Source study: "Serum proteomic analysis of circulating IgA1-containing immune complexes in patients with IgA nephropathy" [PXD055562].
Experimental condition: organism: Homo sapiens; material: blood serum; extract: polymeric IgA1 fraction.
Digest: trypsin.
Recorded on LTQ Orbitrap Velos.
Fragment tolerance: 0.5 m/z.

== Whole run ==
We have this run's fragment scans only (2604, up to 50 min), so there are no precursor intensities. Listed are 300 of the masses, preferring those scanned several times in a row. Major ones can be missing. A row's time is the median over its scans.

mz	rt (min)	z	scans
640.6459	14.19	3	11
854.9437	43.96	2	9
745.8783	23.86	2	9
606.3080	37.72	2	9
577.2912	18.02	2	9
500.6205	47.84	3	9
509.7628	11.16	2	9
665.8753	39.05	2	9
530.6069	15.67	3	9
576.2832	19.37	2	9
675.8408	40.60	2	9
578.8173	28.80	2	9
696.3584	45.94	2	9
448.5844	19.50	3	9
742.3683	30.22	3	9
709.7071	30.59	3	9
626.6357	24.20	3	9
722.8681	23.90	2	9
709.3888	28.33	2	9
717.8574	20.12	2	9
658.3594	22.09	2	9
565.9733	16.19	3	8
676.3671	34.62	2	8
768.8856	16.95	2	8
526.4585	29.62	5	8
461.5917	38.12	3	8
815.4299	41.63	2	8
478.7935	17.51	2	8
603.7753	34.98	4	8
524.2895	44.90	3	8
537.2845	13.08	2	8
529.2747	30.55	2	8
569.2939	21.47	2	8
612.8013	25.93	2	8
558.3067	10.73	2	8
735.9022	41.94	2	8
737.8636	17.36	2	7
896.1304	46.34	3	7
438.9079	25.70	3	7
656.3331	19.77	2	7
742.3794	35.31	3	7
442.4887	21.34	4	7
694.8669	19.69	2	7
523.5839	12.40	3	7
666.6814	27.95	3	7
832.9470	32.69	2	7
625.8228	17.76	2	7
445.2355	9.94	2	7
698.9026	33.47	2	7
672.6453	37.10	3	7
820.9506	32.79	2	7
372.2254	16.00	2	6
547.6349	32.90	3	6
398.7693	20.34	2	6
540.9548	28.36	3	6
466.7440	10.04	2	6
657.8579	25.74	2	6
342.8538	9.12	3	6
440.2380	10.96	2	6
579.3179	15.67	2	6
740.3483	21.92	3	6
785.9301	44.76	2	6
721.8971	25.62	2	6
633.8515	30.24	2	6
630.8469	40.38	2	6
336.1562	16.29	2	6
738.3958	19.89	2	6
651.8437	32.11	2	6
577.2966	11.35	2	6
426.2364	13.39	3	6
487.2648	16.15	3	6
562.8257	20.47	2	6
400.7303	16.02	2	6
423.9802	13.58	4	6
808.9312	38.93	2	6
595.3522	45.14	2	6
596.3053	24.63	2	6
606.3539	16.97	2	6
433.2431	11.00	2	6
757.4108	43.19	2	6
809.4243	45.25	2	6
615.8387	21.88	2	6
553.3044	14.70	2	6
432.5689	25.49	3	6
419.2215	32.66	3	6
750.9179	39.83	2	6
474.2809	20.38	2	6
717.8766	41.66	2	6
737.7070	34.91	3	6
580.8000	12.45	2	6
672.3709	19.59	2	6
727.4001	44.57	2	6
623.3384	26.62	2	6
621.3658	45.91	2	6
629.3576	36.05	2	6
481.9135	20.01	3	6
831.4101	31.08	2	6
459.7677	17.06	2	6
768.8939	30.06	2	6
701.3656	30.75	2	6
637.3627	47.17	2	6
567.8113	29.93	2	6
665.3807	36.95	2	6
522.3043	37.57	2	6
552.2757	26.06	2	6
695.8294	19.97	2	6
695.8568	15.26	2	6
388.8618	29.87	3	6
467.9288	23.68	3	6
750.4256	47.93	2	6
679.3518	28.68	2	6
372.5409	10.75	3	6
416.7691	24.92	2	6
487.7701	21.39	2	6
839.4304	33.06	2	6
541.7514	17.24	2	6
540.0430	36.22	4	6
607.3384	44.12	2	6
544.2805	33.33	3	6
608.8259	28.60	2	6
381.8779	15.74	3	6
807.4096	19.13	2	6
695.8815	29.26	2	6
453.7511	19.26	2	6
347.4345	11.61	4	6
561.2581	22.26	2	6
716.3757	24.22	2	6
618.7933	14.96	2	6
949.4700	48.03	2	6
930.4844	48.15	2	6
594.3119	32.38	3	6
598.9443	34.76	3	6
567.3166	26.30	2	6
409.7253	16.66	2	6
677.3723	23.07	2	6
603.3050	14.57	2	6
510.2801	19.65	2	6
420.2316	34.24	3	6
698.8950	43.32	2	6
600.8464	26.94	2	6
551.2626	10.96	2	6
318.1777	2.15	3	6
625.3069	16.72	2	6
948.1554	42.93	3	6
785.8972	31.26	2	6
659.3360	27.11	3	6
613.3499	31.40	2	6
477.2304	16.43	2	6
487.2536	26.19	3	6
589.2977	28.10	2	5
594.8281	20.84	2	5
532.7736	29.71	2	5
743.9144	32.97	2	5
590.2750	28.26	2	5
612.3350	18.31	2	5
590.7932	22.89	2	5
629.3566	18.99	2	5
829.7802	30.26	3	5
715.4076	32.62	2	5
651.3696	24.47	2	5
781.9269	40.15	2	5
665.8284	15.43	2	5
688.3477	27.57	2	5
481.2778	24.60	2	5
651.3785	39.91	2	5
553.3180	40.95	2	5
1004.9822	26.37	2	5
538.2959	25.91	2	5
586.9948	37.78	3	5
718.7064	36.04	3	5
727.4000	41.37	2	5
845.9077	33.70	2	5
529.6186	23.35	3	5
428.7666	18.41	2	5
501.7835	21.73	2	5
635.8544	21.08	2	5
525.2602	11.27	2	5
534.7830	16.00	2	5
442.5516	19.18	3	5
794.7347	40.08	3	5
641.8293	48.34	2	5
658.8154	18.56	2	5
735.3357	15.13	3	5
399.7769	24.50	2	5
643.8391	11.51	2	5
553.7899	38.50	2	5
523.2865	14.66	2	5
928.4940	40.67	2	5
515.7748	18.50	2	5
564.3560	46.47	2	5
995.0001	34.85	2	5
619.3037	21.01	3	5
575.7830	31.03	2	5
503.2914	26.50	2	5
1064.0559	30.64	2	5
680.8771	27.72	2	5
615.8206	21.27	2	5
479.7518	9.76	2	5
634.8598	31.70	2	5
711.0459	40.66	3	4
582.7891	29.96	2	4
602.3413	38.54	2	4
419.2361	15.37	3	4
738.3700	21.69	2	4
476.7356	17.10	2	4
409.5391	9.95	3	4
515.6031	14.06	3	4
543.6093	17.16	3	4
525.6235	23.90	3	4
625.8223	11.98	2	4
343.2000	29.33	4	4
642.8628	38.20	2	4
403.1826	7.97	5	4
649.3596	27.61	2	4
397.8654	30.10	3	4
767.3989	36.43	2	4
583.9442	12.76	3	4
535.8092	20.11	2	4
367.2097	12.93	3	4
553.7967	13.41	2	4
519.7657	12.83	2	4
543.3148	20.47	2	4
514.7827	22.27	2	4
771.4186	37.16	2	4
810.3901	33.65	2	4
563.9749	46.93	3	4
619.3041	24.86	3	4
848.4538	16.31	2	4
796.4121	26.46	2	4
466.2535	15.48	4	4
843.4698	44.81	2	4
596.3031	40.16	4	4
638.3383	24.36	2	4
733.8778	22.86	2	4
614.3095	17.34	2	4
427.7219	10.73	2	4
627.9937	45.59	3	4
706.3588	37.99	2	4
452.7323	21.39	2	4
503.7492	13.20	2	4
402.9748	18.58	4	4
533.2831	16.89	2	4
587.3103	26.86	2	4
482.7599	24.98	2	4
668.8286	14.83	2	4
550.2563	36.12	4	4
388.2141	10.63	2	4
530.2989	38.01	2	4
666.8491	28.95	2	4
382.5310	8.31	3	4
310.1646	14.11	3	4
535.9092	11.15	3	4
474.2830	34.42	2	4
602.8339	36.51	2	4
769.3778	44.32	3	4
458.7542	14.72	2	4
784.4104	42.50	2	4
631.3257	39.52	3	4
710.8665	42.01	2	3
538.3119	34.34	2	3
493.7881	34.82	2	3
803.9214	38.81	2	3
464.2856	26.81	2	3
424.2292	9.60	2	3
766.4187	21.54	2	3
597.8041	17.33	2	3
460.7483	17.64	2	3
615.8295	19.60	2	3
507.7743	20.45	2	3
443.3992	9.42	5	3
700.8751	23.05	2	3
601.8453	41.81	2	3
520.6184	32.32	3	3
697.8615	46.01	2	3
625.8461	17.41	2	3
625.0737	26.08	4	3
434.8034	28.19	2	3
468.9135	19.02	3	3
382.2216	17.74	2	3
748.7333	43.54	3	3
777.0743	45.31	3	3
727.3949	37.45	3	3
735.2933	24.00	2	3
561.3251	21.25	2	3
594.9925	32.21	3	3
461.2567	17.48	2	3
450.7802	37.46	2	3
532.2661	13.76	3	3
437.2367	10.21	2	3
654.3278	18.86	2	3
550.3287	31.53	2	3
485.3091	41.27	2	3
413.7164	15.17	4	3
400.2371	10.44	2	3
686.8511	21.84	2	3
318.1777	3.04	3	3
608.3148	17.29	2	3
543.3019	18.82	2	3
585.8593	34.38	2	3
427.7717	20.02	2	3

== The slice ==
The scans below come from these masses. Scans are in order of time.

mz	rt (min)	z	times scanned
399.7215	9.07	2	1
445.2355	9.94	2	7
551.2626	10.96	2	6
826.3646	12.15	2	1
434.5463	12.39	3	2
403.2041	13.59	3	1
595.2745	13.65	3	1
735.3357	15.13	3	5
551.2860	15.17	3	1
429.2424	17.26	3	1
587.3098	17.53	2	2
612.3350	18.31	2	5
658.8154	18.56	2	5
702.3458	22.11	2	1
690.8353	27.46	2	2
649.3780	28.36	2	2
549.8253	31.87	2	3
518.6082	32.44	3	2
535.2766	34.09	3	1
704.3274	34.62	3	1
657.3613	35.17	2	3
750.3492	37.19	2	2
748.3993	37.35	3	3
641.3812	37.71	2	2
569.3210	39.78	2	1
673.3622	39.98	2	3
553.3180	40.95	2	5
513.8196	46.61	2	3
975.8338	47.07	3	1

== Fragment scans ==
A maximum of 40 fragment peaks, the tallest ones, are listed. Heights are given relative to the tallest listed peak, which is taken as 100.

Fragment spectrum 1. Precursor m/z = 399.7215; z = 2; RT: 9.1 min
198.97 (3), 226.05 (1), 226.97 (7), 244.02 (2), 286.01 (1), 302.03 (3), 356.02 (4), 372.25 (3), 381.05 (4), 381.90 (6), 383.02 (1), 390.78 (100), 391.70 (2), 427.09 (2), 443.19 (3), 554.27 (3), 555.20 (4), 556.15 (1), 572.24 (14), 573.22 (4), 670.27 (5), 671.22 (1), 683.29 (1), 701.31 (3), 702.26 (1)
Explained peaks: p-H2O(2+) (390.78) | y5 (572.24) | b2 (226.97) | y5+i (573.22) | b3 (356.02) | y6 (701.31) | a2 (198.97) | y5-H2O (554.27) | y4 (443.19) | y3 (372.25) | y2 (244.02) | b4 (427.09) | y6+i (702.26) | y2-H2O (226.05) | y6-H2O (683.29)
Call: PEEAKPK
Confidence in the match: 99%
Other possibilities: n/a

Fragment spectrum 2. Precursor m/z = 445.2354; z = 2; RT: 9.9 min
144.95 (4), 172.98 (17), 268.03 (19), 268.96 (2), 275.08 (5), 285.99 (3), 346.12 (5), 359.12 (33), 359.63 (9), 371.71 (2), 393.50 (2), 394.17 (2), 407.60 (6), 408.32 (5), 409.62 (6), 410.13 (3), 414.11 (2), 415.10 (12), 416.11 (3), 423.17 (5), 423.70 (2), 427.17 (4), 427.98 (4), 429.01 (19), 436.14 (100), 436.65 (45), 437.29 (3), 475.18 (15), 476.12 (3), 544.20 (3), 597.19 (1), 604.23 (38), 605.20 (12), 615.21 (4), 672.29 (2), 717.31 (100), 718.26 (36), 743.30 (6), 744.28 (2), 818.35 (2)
Explained peaks: p-H2O(2+) (436.14) | y7 (717.31) | y6 (604.23) | y7+i (718.26) | y7(2+) (359.12) | b3-H2O (268.03) | b2 (172.98) | y5 (475.18) | y6+i (605.20) | b4 (415.10) | b8 (743.30) | y8(2+) (409.62) | y3 (275.08) | y4 (346.12) | b6 (615.21) | a2 (144.95) | b5 (544.20) | y5+i (476.12) | b3 (285.99) | b4+i (416.11) | b8+i (744.28) | b7 (672.29) | b6-H2O (597.19)
Call: ATLEEAGAK
Confidence in the match: 99%
Other possibilities: n/a

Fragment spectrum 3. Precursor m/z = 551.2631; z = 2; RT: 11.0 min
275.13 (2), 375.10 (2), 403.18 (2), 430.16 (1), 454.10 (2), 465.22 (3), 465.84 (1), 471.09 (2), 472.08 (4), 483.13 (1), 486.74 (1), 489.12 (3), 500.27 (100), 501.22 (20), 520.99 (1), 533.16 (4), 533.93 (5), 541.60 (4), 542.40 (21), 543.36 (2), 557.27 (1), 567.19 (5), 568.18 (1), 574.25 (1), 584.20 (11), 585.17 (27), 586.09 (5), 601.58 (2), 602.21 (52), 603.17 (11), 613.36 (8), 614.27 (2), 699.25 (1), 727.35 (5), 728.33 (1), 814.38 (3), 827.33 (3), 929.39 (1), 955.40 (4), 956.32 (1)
Explained peaks: y5 (500.27) | b6 (602.21) | b6-NH3 (585.17) | p-H2O(2+) (542.40) | y5+i (501.22) | b6+i (603.17) | b6-H2O (584.20) | y6 (613.36) | b6-NH3+i (586.09) | y7 (727.35) | b10 (955.40) | b5-NH3 (472.08) | b9 (827.33) | b5 (489.12) | y9(2+) (465.22) | y8 (814.38) | y6+i (614.27) | y4 (403.18) | b5-H2O (471.09) | b4 (375.10) | y2 (275.13) | b7 (699.25) | b10+i (956.32)
Call: GDDSNIPGAQK
Confidence in the match: 99%
Other possibilities: n/a

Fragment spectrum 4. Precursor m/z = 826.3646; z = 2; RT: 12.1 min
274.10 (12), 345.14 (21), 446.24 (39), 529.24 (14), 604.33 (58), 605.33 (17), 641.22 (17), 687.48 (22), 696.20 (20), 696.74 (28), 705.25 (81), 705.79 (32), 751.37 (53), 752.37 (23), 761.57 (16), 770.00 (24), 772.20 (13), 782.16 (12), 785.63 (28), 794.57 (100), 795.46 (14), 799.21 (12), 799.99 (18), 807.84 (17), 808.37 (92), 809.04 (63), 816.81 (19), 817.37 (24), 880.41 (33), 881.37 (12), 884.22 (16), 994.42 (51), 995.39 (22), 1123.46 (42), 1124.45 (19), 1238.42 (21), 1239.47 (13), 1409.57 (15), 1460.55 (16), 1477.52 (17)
Explained peaks: y13(2+) (705.25) | y6 (604.33) | y7 (751.37) | y9 (994.42) | y10 (1123.46) | y4 (446.24) | y8 (880.41) | y14(2+) (770.00) | p-H2O(2+) (817.37) | y7+i (752.37) | y9+i (995.39) | y3 (345.14) | y11 (1238.42) | y10+i (1124.45) | y6+i (605.33) | b14 (1477.52) | b6-NH3 (641.22) | b14-NH3 (1460.55) | b8-NH3 (884.22) | y13 (1409.57) | b5 (529.24) | y11+i (1239.47) | b7 (772.20) | y8+i (881.37) | y2 (274.10)
Call: LEGNDENEM[Oxidation]GTTAVR
Confidence in the match: 99%
Other possibilities: n/a

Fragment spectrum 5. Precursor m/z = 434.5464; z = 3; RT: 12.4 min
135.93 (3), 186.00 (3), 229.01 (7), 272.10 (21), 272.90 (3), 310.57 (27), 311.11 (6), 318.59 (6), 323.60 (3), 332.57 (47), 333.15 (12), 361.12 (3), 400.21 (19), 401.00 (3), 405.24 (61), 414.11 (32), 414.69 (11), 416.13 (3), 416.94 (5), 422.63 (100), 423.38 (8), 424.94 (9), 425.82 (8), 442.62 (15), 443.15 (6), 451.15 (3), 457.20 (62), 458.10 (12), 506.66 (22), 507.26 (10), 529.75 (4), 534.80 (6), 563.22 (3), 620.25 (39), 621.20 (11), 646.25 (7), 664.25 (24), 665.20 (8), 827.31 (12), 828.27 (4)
Explained peaks: y4 (457.20) | b6-H2O(2+) (332.57) | y5 (620.25) | b7-H2O(2+) (414.11) | y5(2+) (310.57) | b6-H2O (664.25) | b9-H2O(2+) (506.66) | y2 (272.10) | y3 (400.21) | b8-H2O(2+) (442.62) | y4+i (458.10) | b7-H2O (827.31) | y5+i (621.20) | y9(2+) (529.75) | b5-H2O (563.22) | y6(2+) (361.12) | b4-NH3 (451.15) | immonium Y (135.93)
Call: ENSHLTYGQPR
Confidence in the match: 99%
Other possibilities: n/a

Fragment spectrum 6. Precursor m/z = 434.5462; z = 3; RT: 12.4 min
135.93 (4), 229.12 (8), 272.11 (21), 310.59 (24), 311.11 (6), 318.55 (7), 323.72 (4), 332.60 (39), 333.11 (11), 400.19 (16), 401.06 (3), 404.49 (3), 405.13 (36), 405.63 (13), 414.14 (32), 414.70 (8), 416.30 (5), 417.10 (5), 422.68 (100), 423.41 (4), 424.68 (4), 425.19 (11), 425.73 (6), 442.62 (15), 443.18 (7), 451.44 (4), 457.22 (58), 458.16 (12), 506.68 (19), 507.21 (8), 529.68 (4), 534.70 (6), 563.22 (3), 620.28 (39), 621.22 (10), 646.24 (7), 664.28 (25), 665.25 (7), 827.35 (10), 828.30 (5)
Same precursor as scan 5 and at about the same time. The peaks in common include scan 5's y2, y3, y4, y5, y5(2+) and y9(2+).
Explained peaks: y4 (457.22) | y5 (620.28) | b6-H2O(2+) (332.60) | b7-H2O(2+) (414.14) | b6-H2O (664.28) | y5(2+) (310.59) | y2 (272.11) | b9-H2O(2+) (506.68) | y3 (400.19) | b8-H2O(2+) (442.62) | y4+i (458.16) | b7-H2O (827.35) | y5+i (621.22) | y4(2+) (229.12) | b6-H2O+i (665.25) | b7-H2O+i (828.30) | y9(2+) (529.68) | b7(2+) (423.41) | immonium Y (135.93) | b5-H2O (563.22) | y3+i (401.06)
Call: ENSHLTYGQPR
Confidence in the match: 99%
Other possibilities: n/a

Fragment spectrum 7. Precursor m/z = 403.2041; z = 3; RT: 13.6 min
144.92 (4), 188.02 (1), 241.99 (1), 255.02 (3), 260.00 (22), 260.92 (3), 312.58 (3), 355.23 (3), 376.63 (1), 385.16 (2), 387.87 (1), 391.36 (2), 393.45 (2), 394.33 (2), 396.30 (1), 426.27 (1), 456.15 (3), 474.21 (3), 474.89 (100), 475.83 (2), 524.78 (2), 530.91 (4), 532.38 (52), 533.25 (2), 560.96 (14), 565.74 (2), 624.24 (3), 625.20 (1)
Explained peaks: y8(2+) (474.89) | y9(2+) (532.38) | b3 (260.00) | y10(2+) (560.96) | b2 (144.92) | b10(2+) (530.91) | y5 (624.24) | y9(3+) (355.23) | b9(2+) (474.21) | b5 (456.15) | y5(2+) (312.58) | y5+i (625.20)
Call: SGDPVKPEHLE
Confidence in the match: 99%
Other possibilities: n/a

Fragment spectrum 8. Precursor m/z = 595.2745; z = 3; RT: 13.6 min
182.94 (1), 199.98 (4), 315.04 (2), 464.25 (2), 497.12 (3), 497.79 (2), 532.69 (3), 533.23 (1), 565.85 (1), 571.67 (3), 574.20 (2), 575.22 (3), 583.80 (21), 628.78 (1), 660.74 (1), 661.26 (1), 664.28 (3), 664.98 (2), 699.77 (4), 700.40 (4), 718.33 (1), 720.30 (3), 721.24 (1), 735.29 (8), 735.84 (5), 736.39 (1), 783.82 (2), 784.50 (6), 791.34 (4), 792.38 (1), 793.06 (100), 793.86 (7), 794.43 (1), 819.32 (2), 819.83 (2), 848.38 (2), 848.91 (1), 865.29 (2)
Explained peaks: y15(2+) (793.06) | y14(2+) (735.29) | y13(2+) (699.77) | y7 (791.34) | b2 (199.98) | y16(3+) (571.67) | b11(2+) (532.69) | y6 (720.30) | b10(2+) (497.12) | y12(2+) (664.28) | y5-NH3 (575.22) | b9 (865.29) | y7+i (792.38) | y6+i (721.24)
Call: AQDAAAHAEQAQQDMAK
Confidence in the match: 99%
Other possibilities: n/a

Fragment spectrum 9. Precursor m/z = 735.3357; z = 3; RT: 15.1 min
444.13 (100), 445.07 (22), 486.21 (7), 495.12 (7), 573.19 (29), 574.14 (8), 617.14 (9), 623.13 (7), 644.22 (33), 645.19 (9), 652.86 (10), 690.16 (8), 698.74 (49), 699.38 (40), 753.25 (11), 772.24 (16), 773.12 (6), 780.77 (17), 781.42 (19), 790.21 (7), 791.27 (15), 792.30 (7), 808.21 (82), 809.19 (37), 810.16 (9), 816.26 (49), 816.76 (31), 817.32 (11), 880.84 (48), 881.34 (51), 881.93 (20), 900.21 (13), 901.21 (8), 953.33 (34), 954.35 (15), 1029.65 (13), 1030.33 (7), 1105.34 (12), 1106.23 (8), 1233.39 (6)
Explained peaks: y4 (444.13) | b7 (808.21) | b17(2+) (881.34) | y14(2+) (698.74) | b16(2+) (816.26) | b7+i (809.19) | y9-H2O (953.33) | y6 (644.22) | y5 (573.19) | y4+i (445.07) | b15(2+) (780.77) | y7 (772.24) | y16(2+) or b7-NH3 (791.27) | b20(2+) (1029.65) | y8 (900.21) | b10 (1105.34) | b13(2+) (652.86) | b12(2+) (617.14) | y6+i (645.19) | y5+i (574.14) | y8+i (901.21) | b10+i (1106.23) | b7-H2O (790.21) | b5 (623.13) | y9(2+) (486.21) | b4 (495.12) | y7+i (773.12) | b12 (1233.39)
Call: MYAEQGQPAEGAAQQAEPEAK
Confidence in the match: 65%
Other possibilities: MYAEQGQPADAAAQQAEPEAK 30%
Different peptides fit this precursor.

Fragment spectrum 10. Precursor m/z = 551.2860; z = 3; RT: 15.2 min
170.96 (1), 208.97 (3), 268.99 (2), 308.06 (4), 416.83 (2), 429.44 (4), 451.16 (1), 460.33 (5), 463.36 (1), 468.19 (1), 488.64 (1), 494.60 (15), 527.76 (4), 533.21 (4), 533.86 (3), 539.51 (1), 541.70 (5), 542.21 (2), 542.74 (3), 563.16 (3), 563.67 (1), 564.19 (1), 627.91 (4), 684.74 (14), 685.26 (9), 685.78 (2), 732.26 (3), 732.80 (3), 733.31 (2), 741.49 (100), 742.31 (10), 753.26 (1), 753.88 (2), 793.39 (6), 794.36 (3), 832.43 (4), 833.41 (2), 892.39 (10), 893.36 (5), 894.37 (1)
Explained peaks: y13(2+) (741.49) | y13(3+) (494.60) | y12(2+) (684.74) | y11(2+) (627.91) | y10(2+) (563.16)
Call: AVLNEAERGEDHALK
Confidence in the match: 99%
Other possibilities: n/a

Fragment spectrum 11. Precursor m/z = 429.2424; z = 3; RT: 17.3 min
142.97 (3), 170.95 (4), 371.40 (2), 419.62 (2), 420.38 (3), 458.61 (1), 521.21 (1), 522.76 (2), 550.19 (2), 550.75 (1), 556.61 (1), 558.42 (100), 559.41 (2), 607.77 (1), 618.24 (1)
Explained peaks: y11(2+) (558.42) | b2 (170.95) | a2 (142.97)
Call: VADIVVAAVGESR
Confidence in the match: 60%
Other possibilities: n/a

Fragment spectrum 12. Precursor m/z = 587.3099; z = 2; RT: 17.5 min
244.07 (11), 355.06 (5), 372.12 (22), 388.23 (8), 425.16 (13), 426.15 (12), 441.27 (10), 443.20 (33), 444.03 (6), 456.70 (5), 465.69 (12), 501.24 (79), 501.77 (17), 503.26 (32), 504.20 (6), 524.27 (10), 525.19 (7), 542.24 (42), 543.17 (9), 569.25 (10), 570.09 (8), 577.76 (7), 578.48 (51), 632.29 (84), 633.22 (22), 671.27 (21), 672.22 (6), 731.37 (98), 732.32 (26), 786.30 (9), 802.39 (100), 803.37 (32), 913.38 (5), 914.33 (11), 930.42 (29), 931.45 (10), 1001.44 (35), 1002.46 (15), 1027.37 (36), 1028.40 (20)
Explained peaks: y7 (802.39) | y6 (731.37) | y5 (632.29) | y9(2+) (501.24) | p-H2O(2+) (578.48) | b6 (542.24) | b10 (1027.37) | y9 (1001.44) | b5 (443.20) | y7+i (803.37) | y4 (503.26) | y8 (930.42) | y6+i (732.32) | y5+i (633.22) | b4 (372.12) | b7 (671.27) | b10+i (1028.40) | y9+i (1002.46) | b5-H2O (425.16) | y8(2+) (465.69) | b9 (914.33) | b3 (244.07) | y8+i (931.45) | b6-H2O (524.27) | b8 (786.30) | b6+i (543.17) | y3 (388.23) | b5+i (444.03) | b7+i (672.22) | y4+i (504.20) | y8-H2O(2+) (456.70) | b4-NH3 (355.06) | y8-NH3 (913.38)
Call: TAAQAVEDQIK
Confidence in the match: 99%
Other possibilities: n/a

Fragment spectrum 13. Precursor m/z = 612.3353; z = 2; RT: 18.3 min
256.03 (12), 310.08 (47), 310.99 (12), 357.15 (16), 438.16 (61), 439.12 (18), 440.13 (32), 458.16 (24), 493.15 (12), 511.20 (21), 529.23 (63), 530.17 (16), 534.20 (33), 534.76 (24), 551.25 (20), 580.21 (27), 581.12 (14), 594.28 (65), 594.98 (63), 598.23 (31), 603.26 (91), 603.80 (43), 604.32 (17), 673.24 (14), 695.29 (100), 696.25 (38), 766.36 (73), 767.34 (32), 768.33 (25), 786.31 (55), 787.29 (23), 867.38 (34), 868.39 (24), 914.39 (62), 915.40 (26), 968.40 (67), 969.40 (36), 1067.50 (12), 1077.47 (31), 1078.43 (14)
Explained peaks: y6 (695.29) | p-H2O(2+) (603.26) | y7 (766.36) | y9 (968.40) | b6 (529.23) | b10 (914.39) | y3 (438.16) | b9 (786.31) | y2 (310.08) | y6+i (696.25) | y9+i (969.40) | y8 (867.38) | y10(2+) or y4-NH3 (534.20) | b5-H2O (440.13) | y7+i (767.34) | b11 (1077.47) | b7-H2O (598.23) | b10+i (915.40) | b5 (458.16) | b9+i (787.29) | b6-H2O (511.20) | y4 (551.25) | y3+i (439.12) | b4 (357.15) | b6+i (530.17) | b11+i (1078.43) | b8 (673.24) | y10 (1067.50) | b3 (256.03)
Call: GVVTTASGLQYK
Confidence in the match: 99%
Other possibilities: n/a

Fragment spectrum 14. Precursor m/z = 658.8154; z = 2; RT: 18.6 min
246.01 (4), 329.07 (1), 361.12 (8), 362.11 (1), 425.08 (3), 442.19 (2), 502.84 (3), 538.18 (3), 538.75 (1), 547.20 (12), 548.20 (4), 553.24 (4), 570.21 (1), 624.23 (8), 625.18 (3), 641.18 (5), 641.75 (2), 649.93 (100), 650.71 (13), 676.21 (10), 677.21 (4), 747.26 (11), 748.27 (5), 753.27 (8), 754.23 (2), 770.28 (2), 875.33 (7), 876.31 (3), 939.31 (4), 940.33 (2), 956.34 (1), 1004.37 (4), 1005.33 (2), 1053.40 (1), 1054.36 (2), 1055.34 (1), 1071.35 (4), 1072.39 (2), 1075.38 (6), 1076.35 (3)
Explained peaks: p-H2O(2+) (649.93) | y4 (547.20) | y6 (747.26) | y5 (676.21) | b7-NH3 (753.27) | b6-NH3 (624.23) | y3 (361.12) | y7 (875.33) | y9 (1075.38) | y6+i (748.27) | b6 (641.18) | y2 (246.01) | b5-NH3 (553.24) | b9 (1071.35) | y5+i (677.21) | y4+i (548.20) | b8-NH3 (939.31) | y8 (1004.37) | b6-NH3+i (625.18) | y7+i (876.31) | y9+i (1076.35) | y8(2+) (502.84) | y9(2+) (538.18) | b4-NH3 (425.08) | b7-NH3+i (754.23) | b9-NH3 (1054.36) | b9+i (1072.39) | b4 (442.19) | b8-NH3+i (940.33) | b7 (770.28) | y8+i (1005.33) | b5 (570.21) | b8 (956.34) | b9-H2O (1053.40) | y3+i (362.11) | b9-NH3+i (1055.34)
Call: QLAEQAEWDAR
Confidence in the match: 99%
Other possibilities: n/a

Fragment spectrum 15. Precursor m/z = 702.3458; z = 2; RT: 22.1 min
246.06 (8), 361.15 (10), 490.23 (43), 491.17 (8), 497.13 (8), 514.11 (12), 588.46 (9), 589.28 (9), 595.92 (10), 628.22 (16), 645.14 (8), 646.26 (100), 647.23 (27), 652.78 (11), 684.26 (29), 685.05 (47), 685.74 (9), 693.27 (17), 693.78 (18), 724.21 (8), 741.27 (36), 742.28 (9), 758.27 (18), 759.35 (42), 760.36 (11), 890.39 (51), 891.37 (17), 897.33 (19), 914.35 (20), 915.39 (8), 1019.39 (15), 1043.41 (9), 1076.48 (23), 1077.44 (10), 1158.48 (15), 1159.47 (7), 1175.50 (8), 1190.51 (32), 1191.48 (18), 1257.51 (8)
Explained peaks: y6 (646.26) | y8 (890.39) | y4 (490.23) | y7 (759.35) | b7-NH3 (741.27) | y11 (1190.51) | y6+i (647.23) | y10 (1076.48) | b9 (914.35) | b9-NH3 (897.33) | y11+i (1191.48) | b7 (758.27) | p-H2O(2+) (693.27) | y8+i (891.37) | b6-NH3 or y6-H2O (628.22) | b11 (1158.48) | y9 (1019.39) | b5 (514.11) | y7+i (760.36) | y12(2+) (652.78) | y10+i (1077.44) | y11(2+) (595.92) | y3 (361.15) | y5 (589.28) | b7-NH3+i (742.28) | b10 (1043.41) | b12 (1257.51) | b9+i (915.39) | b6 (645.14) | b5-NH3 (497.13) | y2 (246.06) | y4+i (491.17) | b11+i (1159.47)
Call: VNNGEMLGVEDVK
Confidence in the match: 99%
Other possibilities: n/a

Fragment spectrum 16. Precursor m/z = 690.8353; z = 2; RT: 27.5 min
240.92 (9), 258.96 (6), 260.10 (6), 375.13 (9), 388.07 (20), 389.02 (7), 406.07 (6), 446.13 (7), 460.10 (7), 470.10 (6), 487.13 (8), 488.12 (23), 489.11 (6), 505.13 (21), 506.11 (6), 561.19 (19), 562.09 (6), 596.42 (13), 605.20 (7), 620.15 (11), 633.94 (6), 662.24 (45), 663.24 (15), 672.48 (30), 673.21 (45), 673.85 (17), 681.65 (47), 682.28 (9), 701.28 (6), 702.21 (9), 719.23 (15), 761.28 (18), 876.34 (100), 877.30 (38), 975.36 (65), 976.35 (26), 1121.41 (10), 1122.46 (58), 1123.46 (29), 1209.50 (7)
Explained peaks: y8 (876.34) | y9 (975.36) | y10 (1122.46) | p-H2O(2+) (681.65) | y6 (662.24) | y8+i (877.30) | y10+i (1123.46) | y9+i (976.35) | b5-NH3 (488.12) | b5 (505.13) | b4-H2O (388.07) | y5 (561.19) | y7 (761.28) | b7 (719.23) | y6+i (663.24) | y11-H2O(2+) (596.42) | b6 (620.15) | b11 (1121.41) | b3-H2O (240.92) | y3 (375.13) | b7-NH3 (702.21) | b5-H2O (487.13) | y11 (1209.50) | y11(2+) (605.20) | y4 (446.13) | b7-H2O (701.28) | b5-NH3+i (489.11) | y12(2+) (633.94) | b3 (258.96) | b4 (406.07) | y2 (260.10) | y5+i (562.09) | b5+i (506.11)
Call: NGSFVDVTDADLK
Confidence in the match: 99%
Other possibilities: n/a

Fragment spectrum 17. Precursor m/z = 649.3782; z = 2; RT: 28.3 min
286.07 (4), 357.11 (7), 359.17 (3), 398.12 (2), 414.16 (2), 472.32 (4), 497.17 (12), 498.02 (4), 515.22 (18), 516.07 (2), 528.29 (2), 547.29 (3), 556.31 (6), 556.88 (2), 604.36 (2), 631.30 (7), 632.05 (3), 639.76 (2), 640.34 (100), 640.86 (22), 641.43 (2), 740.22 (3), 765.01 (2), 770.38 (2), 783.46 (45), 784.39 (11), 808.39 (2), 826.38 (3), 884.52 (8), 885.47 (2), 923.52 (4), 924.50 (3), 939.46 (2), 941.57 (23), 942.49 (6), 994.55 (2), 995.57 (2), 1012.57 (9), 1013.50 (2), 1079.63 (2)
Explained peaks: p-H2O(2+) (640.34) | y7 (783.46) | y9 (941.57) | b6 (515.22) | b6-H2O (497.17) | y7+i (784.39) | y10 (1012.57) | y8 (884.52) | b4 (357.11) | y9+i (942.49) | y11(2+) (556.31) | b3 (286.07) | y4 (472.32) | y9-H2O (923.52) | b6-H2O+i (498.02) | y3 (359.17) | b9 (826.38) | b5 (414.16) | y8+i (885.47) | y10+i (1013.50) | y10-NH3 (995.57) | y10-H2O (994.55) | b6+i (516.07) | b9-H2O (808.39) | b10 (939.46)
Call: ADVAGTPTIILAR
Confidence in the match: 99%
Other possibilities: n/a

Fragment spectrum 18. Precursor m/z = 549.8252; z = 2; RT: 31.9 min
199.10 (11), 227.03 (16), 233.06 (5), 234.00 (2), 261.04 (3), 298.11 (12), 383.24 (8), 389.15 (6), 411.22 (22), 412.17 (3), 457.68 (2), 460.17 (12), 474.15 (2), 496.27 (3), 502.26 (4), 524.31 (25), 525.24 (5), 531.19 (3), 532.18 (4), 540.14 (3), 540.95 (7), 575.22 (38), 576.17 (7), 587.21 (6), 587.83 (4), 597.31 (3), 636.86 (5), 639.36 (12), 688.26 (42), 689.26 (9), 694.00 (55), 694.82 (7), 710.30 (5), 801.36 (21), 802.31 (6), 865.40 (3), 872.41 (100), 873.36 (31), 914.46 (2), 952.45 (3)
Explained peaks: y8 (872.41) | y6 (688.26) | y5 (575.22) | y8+i (873.36) | b5 (524.31) | b4 (411.22) | y7 (801.36) | b2 (227.03) | b3 (298.11) | y4 (460.17) | b6 (639.36) | a2 (199.10) | y6+i (689.26) | a4 (383.24) | y5+i (576.17) | p-H2O(2+) (540.95) | y7+i (802.31) | b5+i (525.24) | b8 (865.40) | b4+i (412.17) | b9 (952.45)
Call: IIALLDPESK
Confidence in the match: 99%
Other possibilities: n/a

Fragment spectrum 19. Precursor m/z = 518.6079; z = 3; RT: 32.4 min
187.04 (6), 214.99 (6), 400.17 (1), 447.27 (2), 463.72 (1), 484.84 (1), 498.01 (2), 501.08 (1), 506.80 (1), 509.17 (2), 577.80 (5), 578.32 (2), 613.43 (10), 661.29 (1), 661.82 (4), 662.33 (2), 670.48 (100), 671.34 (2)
Explained peaks: y12(2+) (670.48) | y11(2+) (613.43) | a2 (187.04) | b2 (214.99) | y10(2+) (577.80)
Call: TLNADIPLAADHFR
Confidence in the match: 90%
Other possibilities: n/a

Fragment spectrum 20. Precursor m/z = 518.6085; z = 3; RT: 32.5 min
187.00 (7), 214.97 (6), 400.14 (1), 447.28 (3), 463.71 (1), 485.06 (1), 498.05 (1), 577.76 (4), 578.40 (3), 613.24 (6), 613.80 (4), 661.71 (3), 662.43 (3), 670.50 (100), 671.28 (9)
The same precursor as scan 19 and at about the same time. Shared peaks include scan 19's b2, y10(2+), y11(2+) and y12(2+).
Explained peaks: y12(2+) (670.50) | a2 (187.00) | y11(2+) (613.24) | b2 (214.97) | y10(2+) (577.76) | b4 (400.14)
Call: TLNADIPLAADHFR
Confidence in the match: 90%
Other possibilities: n/a

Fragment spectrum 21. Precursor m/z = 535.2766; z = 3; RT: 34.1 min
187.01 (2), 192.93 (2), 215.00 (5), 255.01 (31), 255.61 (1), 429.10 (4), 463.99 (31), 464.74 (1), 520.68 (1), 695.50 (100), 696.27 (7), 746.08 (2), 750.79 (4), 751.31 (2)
Explained peaks: y12(2+) (695.50) | y12(3+) or b9(2+) (463.99) | b2 (215.00) | a2 (187.01)
Call: ITPQSGDDLFVHFK
Confidence in the match: 60%
Other possibilities: n/a

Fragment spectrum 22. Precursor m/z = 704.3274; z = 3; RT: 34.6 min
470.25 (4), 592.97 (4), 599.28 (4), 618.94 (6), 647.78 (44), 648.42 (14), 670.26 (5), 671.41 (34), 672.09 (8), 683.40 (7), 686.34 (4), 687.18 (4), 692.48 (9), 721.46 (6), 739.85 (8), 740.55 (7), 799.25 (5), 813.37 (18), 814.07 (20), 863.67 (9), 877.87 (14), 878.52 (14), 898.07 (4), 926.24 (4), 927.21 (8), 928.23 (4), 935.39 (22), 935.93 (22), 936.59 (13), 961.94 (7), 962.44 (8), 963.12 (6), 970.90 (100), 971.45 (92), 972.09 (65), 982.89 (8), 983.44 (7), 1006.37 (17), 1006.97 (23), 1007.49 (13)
Explained peaks: y17(2+) (970.90) | y17(3+) or b12-H2O(2+) (647.78) | y18(3+) (671.41) | y16(2+) (935.39) | y14(2+) (813.37) | y18(2+) (1006.37) | y15(2+) (877.87) | y8 or y16-NH3(2+) (927.21) | b18(2+) (982.89) | y13(2+) (739.85) | y12(2+) (683.40) | y11(2+) (618.94) | b13(2+) (721.46) | y7 (799.25) | y6 (670.26) | y5 (599.28) | y4 (470.25) | b11(2+) (592.97)
Call: VAADEFLEHATQEAEHADK
Confidence in the match: 99%
Other possibilities: n/a

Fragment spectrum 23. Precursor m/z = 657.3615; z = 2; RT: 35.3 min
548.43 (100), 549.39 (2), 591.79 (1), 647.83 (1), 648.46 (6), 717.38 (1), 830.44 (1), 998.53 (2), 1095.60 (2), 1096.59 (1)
Explained peaks: y10(2+) (548.43) | p-H2O(2+) (648.46) | y10 (1095.60) | y10+i (1096.59)
Call: MSPPQISAEILK
Confidence in the match: 90%
Other possibilities: n/a

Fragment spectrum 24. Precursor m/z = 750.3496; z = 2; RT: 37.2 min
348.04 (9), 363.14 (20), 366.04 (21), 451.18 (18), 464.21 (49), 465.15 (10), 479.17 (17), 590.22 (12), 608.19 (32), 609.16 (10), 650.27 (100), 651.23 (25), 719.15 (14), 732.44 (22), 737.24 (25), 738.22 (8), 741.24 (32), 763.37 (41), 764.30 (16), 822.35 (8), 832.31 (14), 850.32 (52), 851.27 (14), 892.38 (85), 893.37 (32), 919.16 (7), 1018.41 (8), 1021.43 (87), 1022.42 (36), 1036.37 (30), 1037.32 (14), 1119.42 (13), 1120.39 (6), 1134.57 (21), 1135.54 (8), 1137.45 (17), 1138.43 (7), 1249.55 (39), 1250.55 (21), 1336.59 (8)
Explained peaks: y5 (650.27) | y8 (1021.43) | y7 (892.38) | b7 (850.32) | y4 (464.21) | y6 (763.37) | y10 (1249.55) | y8+i (1022.42) | y7+i (893.37) | b5 (608.19) | p-H2O(2+) (741.24) | b8 (1036.37) | y5+i (651.23) | b6 (737.24) | y9 (1134.57) | b3 (366.04) | y10+i (1250.55) | y3 (363.14) | a4 (451.18) | b4 (479.17) | b9 (1137.45) | y6+i (764.30) | b6-H2O (719.15) | b8+i (1037.32) | b7+i (851.27) | b7-H2O (832.31) | b9-H2O (1119.42) | b5-H2O (590.22) | b5+i (609.16) | y4+i (465.15) | b3-H2O (348.04) | b6+i (738.22) | y9+i (1135.54) | b8-H2O (1018.41) | a7 (822.35) | y11 (1336.59) | b9+i (1138.43)
Call: YSDLEEIWTSEK
Confidence in the match: 99%
Other possibilities: n/a

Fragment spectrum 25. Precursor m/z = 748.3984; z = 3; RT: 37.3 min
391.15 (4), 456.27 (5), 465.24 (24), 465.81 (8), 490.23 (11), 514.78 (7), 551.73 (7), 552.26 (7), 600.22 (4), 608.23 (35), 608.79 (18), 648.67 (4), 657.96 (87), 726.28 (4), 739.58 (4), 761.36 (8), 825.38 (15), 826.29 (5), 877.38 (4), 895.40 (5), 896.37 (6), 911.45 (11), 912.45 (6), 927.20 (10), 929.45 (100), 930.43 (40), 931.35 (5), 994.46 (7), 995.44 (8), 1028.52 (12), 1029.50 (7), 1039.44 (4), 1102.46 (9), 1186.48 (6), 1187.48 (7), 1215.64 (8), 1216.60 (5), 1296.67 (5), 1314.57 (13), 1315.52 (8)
Explained peaks: y9 (929.45) | b12(2+) (657.96) | y9+i (930.43) | b11(2+) (608.23) | y9(2+) (465.24) | b12 (1314.57) | y10 (1028.52) | y4 or b4 (490.23) | y9-H2O (911.45) | b18(2+) (927.20) | b10 (1102.46) | b11 (1215.64) | b12+i (1315.52) | y7 (761.36) | y10(2+) (514.78) | b10(2+) (551.73) | y10+i (1029.50) | b12-H2O (1296.67) | b11+i (1216.60) | y3 (391.15)
Call: DVFKPGTEEVIVPAGTLVDEK
Confidence in the match: 90%
Other possibilities: n/a

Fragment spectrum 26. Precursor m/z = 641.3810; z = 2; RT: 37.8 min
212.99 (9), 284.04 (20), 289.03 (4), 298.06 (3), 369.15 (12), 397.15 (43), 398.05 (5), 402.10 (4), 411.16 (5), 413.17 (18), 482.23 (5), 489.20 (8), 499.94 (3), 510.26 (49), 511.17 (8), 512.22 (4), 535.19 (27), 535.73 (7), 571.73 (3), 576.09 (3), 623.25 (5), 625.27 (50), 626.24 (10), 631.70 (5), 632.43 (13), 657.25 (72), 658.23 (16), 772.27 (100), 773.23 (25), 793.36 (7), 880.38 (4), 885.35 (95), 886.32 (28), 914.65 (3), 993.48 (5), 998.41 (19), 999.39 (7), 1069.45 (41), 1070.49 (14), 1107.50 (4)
Explained peaks: y7 (772.27) | y8 (885.35) | y6 (657.25) | b6 (625.27) | b5 (510.26) | b4 (397.15) | y10 (1069.45) | y8+i (886.32) | y10(2+) (535.19) | y7+i (773.23) | b3 (284.04) | y9 (998.41) | y6+i (658.23) | y10+i (1070.49) | p-H2O(2+) (632.43) | a4 (369.15) | b6+i (626.24) | b2 (212.99) | b5+i (511.17) | y4 (489.20) | b8 (793.36) | y9+i (999.39) | a5 (482.23) | b10 (993.48) | b4+i (398.05) | b9 (880.38) | y3 (402.10) | y2 (289.03) | b11 (1107.50)
Call: VIAILDPASLNR
Confidence in the match: 99%
Other possibilities: n/a

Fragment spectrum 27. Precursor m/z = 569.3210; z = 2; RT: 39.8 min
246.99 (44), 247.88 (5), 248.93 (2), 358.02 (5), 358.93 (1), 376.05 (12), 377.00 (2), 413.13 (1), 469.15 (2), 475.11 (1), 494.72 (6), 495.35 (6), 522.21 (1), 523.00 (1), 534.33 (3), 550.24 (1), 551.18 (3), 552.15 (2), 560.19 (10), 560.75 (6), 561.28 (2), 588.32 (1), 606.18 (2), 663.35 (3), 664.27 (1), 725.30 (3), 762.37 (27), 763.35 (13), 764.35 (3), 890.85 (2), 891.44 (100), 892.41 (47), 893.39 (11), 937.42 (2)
Explained peaks: b8 (891.44) | b8+i (892.41) | y2 (246.99) | b7 (762.37) | b7+i (763.35) | y3 (376.05) | p-H2O(2+) (560.19) | b9(2+) (494.72) | y3-H2O (358.02) | b6 (663.35) | y6 (725.30) | y8 (937.42) | y3+i (377.00) | b5 (550.24) | y3-H2O+i (358.93) | b6+i (664.27) | y4 (475.11)
Call: LSLVHIVEPM
Confidence in the match: 99%
Other possibilities: n/a

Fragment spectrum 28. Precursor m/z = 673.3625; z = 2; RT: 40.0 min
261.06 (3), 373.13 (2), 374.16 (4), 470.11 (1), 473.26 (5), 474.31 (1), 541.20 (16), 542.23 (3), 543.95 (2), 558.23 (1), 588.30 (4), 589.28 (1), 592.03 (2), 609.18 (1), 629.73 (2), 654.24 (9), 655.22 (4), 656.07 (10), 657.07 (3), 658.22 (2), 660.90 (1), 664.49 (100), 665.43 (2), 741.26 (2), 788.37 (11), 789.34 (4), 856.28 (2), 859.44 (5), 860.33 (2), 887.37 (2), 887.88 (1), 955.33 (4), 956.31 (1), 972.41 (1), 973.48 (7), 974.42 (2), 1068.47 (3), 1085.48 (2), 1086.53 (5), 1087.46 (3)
Explained peaks: p-H2O(2+) (664.49) | b5-NH3 (541.20) | y7 (788.37) | b6-NH3 (654.24) | y9 (973.48) | y10 (1086.53) | y4 (473.26) | y8 (859.44) | b6-NH3+i (655.22) | y5 (588.30) | y3 (374.16) | y7+i (789.34) | y10+i (1087.46) | b5-NH3+i (542.23) | y2 (261.06) | y9+i (974.42) | b7-NH3 (741.26) | y8+i (860.33) | y10(2+) (543.95) | b3 (373.13) | b10 (1085.48) | b5 (558.23) | b9 (972.41) | y5+i (589.28) | b4-NH3 (470.11) | y4+i (474.31)
Call: QMLNALSDVLNK
Confidence in the match: 99%
Other possibilities: n/a

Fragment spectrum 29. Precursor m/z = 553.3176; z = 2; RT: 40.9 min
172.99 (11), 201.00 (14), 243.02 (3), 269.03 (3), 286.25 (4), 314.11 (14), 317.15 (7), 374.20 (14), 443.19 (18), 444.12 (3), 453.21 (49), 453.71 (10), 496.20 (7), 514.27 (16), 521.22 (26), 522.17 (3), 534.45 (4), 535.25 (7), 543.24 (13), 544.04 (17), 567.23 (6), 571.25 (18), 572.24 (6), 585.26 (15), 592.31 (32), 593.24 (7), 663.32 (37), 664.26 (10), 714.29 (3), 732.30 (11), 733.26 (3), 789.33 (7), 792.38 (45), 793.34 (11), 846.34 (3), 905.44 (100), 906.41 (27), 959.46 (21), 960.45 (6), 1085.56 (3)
Explained peaks: y9 (905.44) | y9(2+) (453.21) | y8 (792.38) | y7 (663.32) | y6 (592.31) | y9+i (906.41) | y5 (521.22) | b10 (959.46) | b4 (443.19) | p-H2O(2+) (544.04) | b5 (514.27) | b6 (585.26) | y4 (374.20) | b3 (314.11) | b2 (201.00) | y8+i (793.34) | a2 (172.99) | b7 (732.30) | y7+i (664.26) | b5-H2O (496.20) | b8 (789.33) | y6+i (593.24) | y3 (317.15) | b6-H2O (567.23) | b10+i (960.45) | a3 (286.25) | y5+i (522.17) | y2-NH3 (243.02) | b4+i (444.12) | b7-H2O (714.29) | b9 (846.34) | b7+i (733.26)
Call: SILEAAFGGIK
Confidence in the match: 99%
Other possibilities: n/a

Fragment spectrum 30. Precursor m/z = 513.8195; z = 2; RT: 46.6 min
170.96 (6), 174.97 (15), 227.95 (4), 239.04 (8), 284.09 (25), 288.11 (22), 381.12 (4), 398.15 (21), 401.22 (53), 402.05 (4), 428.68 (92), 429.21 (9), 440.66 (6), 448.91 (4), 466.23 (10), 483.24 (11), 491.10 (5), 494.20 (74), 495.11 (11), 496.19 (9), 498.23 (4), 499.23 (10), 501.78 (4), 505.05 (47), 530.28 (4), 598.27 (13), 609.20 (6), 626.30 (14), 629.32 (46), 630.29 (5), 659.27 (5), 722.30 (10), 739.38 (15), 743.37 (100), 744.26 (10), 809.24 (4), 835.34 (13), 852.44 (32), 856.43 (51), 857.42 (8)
Explained peaks: y6 (743.37) | y7(2+) (428.68) | b5-NH3 (494.20) | y3 (401.22) | y7 (856.43) | p-H2O(2+) (505.05) | y5 (629.32) | b8 (852.44) | b3 (284.09) | y2 (288.11) | b4 (398.15) | y1 (174.97) | b7 (739.38) | b6 (626.30) | a6 (598.27) | b8-NH3 (835.34) | a5 (483.24) | b5-NH3+i (495.11) | y6+i (744.26) | y4-NH3 (499.23) | b7-NH3 (722.30) | y7+i (857.42) | b2 (170.96) | b6-NH3 (609.20) | y5+i (630.29) | y3+i (402.05) | y4-H2O (498.23) | b4-NH3 (381.12)
Call: GLLNIDLLR
Confidence in the match: 99%
Other possibilities: n/a

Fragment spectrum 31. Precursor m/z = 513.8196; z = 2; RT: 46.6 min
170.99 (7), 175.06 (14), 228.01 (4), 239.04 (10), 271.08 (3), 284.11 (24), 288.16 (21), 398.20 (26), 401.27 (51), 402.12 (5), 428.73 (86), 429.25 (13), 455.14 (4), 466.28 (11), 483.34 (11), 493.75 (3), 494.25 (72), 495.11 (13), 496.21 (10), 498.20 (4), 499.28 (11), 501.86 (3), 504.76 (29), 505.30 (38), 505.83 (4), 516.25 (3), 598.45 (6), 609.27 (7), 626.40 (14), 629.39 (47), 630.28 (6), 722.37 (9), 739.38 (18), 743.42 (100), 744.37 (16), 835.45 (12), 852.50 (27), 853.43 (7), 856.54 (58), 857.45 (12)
Same precursor as scan 30 and at about the same time. The peaks in common include that scan's b8, y1, y2, y3, y5, y6, y7 and y7(2+).
Explained peaks: y6 (743.42) | y7(2+) (428.73) | b5-NH3 (494.25) | y7 (856.54) | y3 (401.27) | y5 (629.39) | p-H2O(2+) (504.76) | b8 (852.50) | b4 (398.20) | b3 (284.11) | y2 (288.16) | b7 (739.38) | y6+i (744.37) | y1 (175.06) | b6 (626.40) | b5-NH3+i (495.11) | y7+i (857.45) | b8-NH3 (835.45) | a5 (483.34) | y4-NH3 (499.28) | b7-NH3 (722.37) | b2 (170.99) | b8+i (853.43) | b6-NH3 (609.27) | y5+i (630.28) | y3+i (402.12) | y4-H2O (498.20) | y4 (516.25) | y2-NH3 (271.08)
Call: GLLNIDLLR
Confidence in the match: 99%
Other possibilities: n/a

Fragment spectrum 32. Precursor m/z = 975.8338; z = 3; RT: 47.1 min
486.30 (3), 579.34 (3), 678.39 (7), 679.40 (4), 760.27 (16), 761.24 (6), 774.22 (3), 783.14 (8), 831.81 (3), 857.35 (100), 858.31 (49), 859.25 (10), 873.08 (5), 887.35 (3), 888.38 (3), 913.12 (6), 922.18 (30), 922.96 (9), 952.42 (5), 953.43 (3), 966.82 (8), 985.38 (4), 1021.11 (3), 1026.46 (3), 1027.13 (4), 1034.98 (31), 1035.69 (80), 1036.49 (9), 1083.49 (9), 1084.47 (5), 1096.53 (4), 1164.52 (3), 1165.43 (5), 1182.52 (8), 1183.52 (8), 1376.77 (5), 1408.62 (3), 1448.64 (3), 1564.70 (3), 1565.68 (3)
Explained peaks: y8 (857.35) | y8+i (858.31) | b20(2+) (1034.98) | b18(2+) (922.18) | y7 (760.27) | y10 (1083.49) | b12 (1182.52) | b7 (678.39) | y7+i (761.24) | y9-H2O (952.42) | y10+i (1084.47) | b7+i (679.40) | b15-NH3 (1448.64) | b6 (579.34) | b16+i (1565.68) | b16 (1564.70) | b12-H2O (1164.52) | b14 (1408.62)
Call: IPVIGVVDTNSSPEGVDYIIPGNDDAIR
Confidence in the match: 90%
Other possibilities: n/a

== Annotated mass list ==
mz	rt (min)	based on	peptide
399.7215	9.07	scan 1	PEEAKPK
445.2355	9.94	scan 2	ATLEEAGAK
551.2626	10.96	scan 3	GDDSNIPGAQK
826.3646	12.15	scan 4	LEGNDENEM[Oxidation]GTTAVR
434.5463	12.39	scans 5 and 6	ENSHLTYGQPR
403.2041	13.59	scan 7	SGDPVKPEHLE
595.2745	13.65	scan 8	AQDAAAHAEQAQQDMAK
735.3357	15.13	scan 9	MYAEQGQPAEGAAQQAEPEAK (uncertain)
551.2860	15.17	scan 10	AVLNEAERGEDHALK
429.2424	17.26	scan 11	VADIVVAAVGESR (uncertain)
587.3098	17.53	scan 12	TAAQAVEDQIK
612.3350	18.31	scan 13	GVVTTASGLQYK
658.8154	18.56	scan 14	QLAEQAEWDAR
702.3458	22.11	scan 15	VNNGEMLGVEDVK
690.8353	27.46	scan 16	NGSFVDVTDADLK
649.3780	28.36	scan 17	ADVAGTPTIILAR
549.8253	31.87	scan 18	IIALLDPESK
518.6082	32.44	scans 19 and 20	TLNADIPLAADHFR
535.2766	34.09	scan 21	ITPQSGDDLFVHFK (uncertain)
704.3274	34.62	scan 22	VAADEFLEHATQEAEHADK
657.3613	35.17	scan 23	MSPPQISAEILK
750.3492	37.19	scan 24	YSDLEEIWTSEK
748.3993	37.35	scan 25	DVFKPGTEEVIVPAGTLVDEK
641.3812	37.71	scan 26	VIAILDPASLNR
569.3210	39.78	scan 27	LSLVHIVEPM
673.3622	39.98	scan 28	QMLNALSDVLNK
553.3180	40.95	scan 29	SILEAAFGGIK
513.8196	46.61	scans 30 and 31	GLLNIDLLR
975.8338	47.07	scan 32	IPVIGVVDTNSSPEGVDYIIPGNDDAIR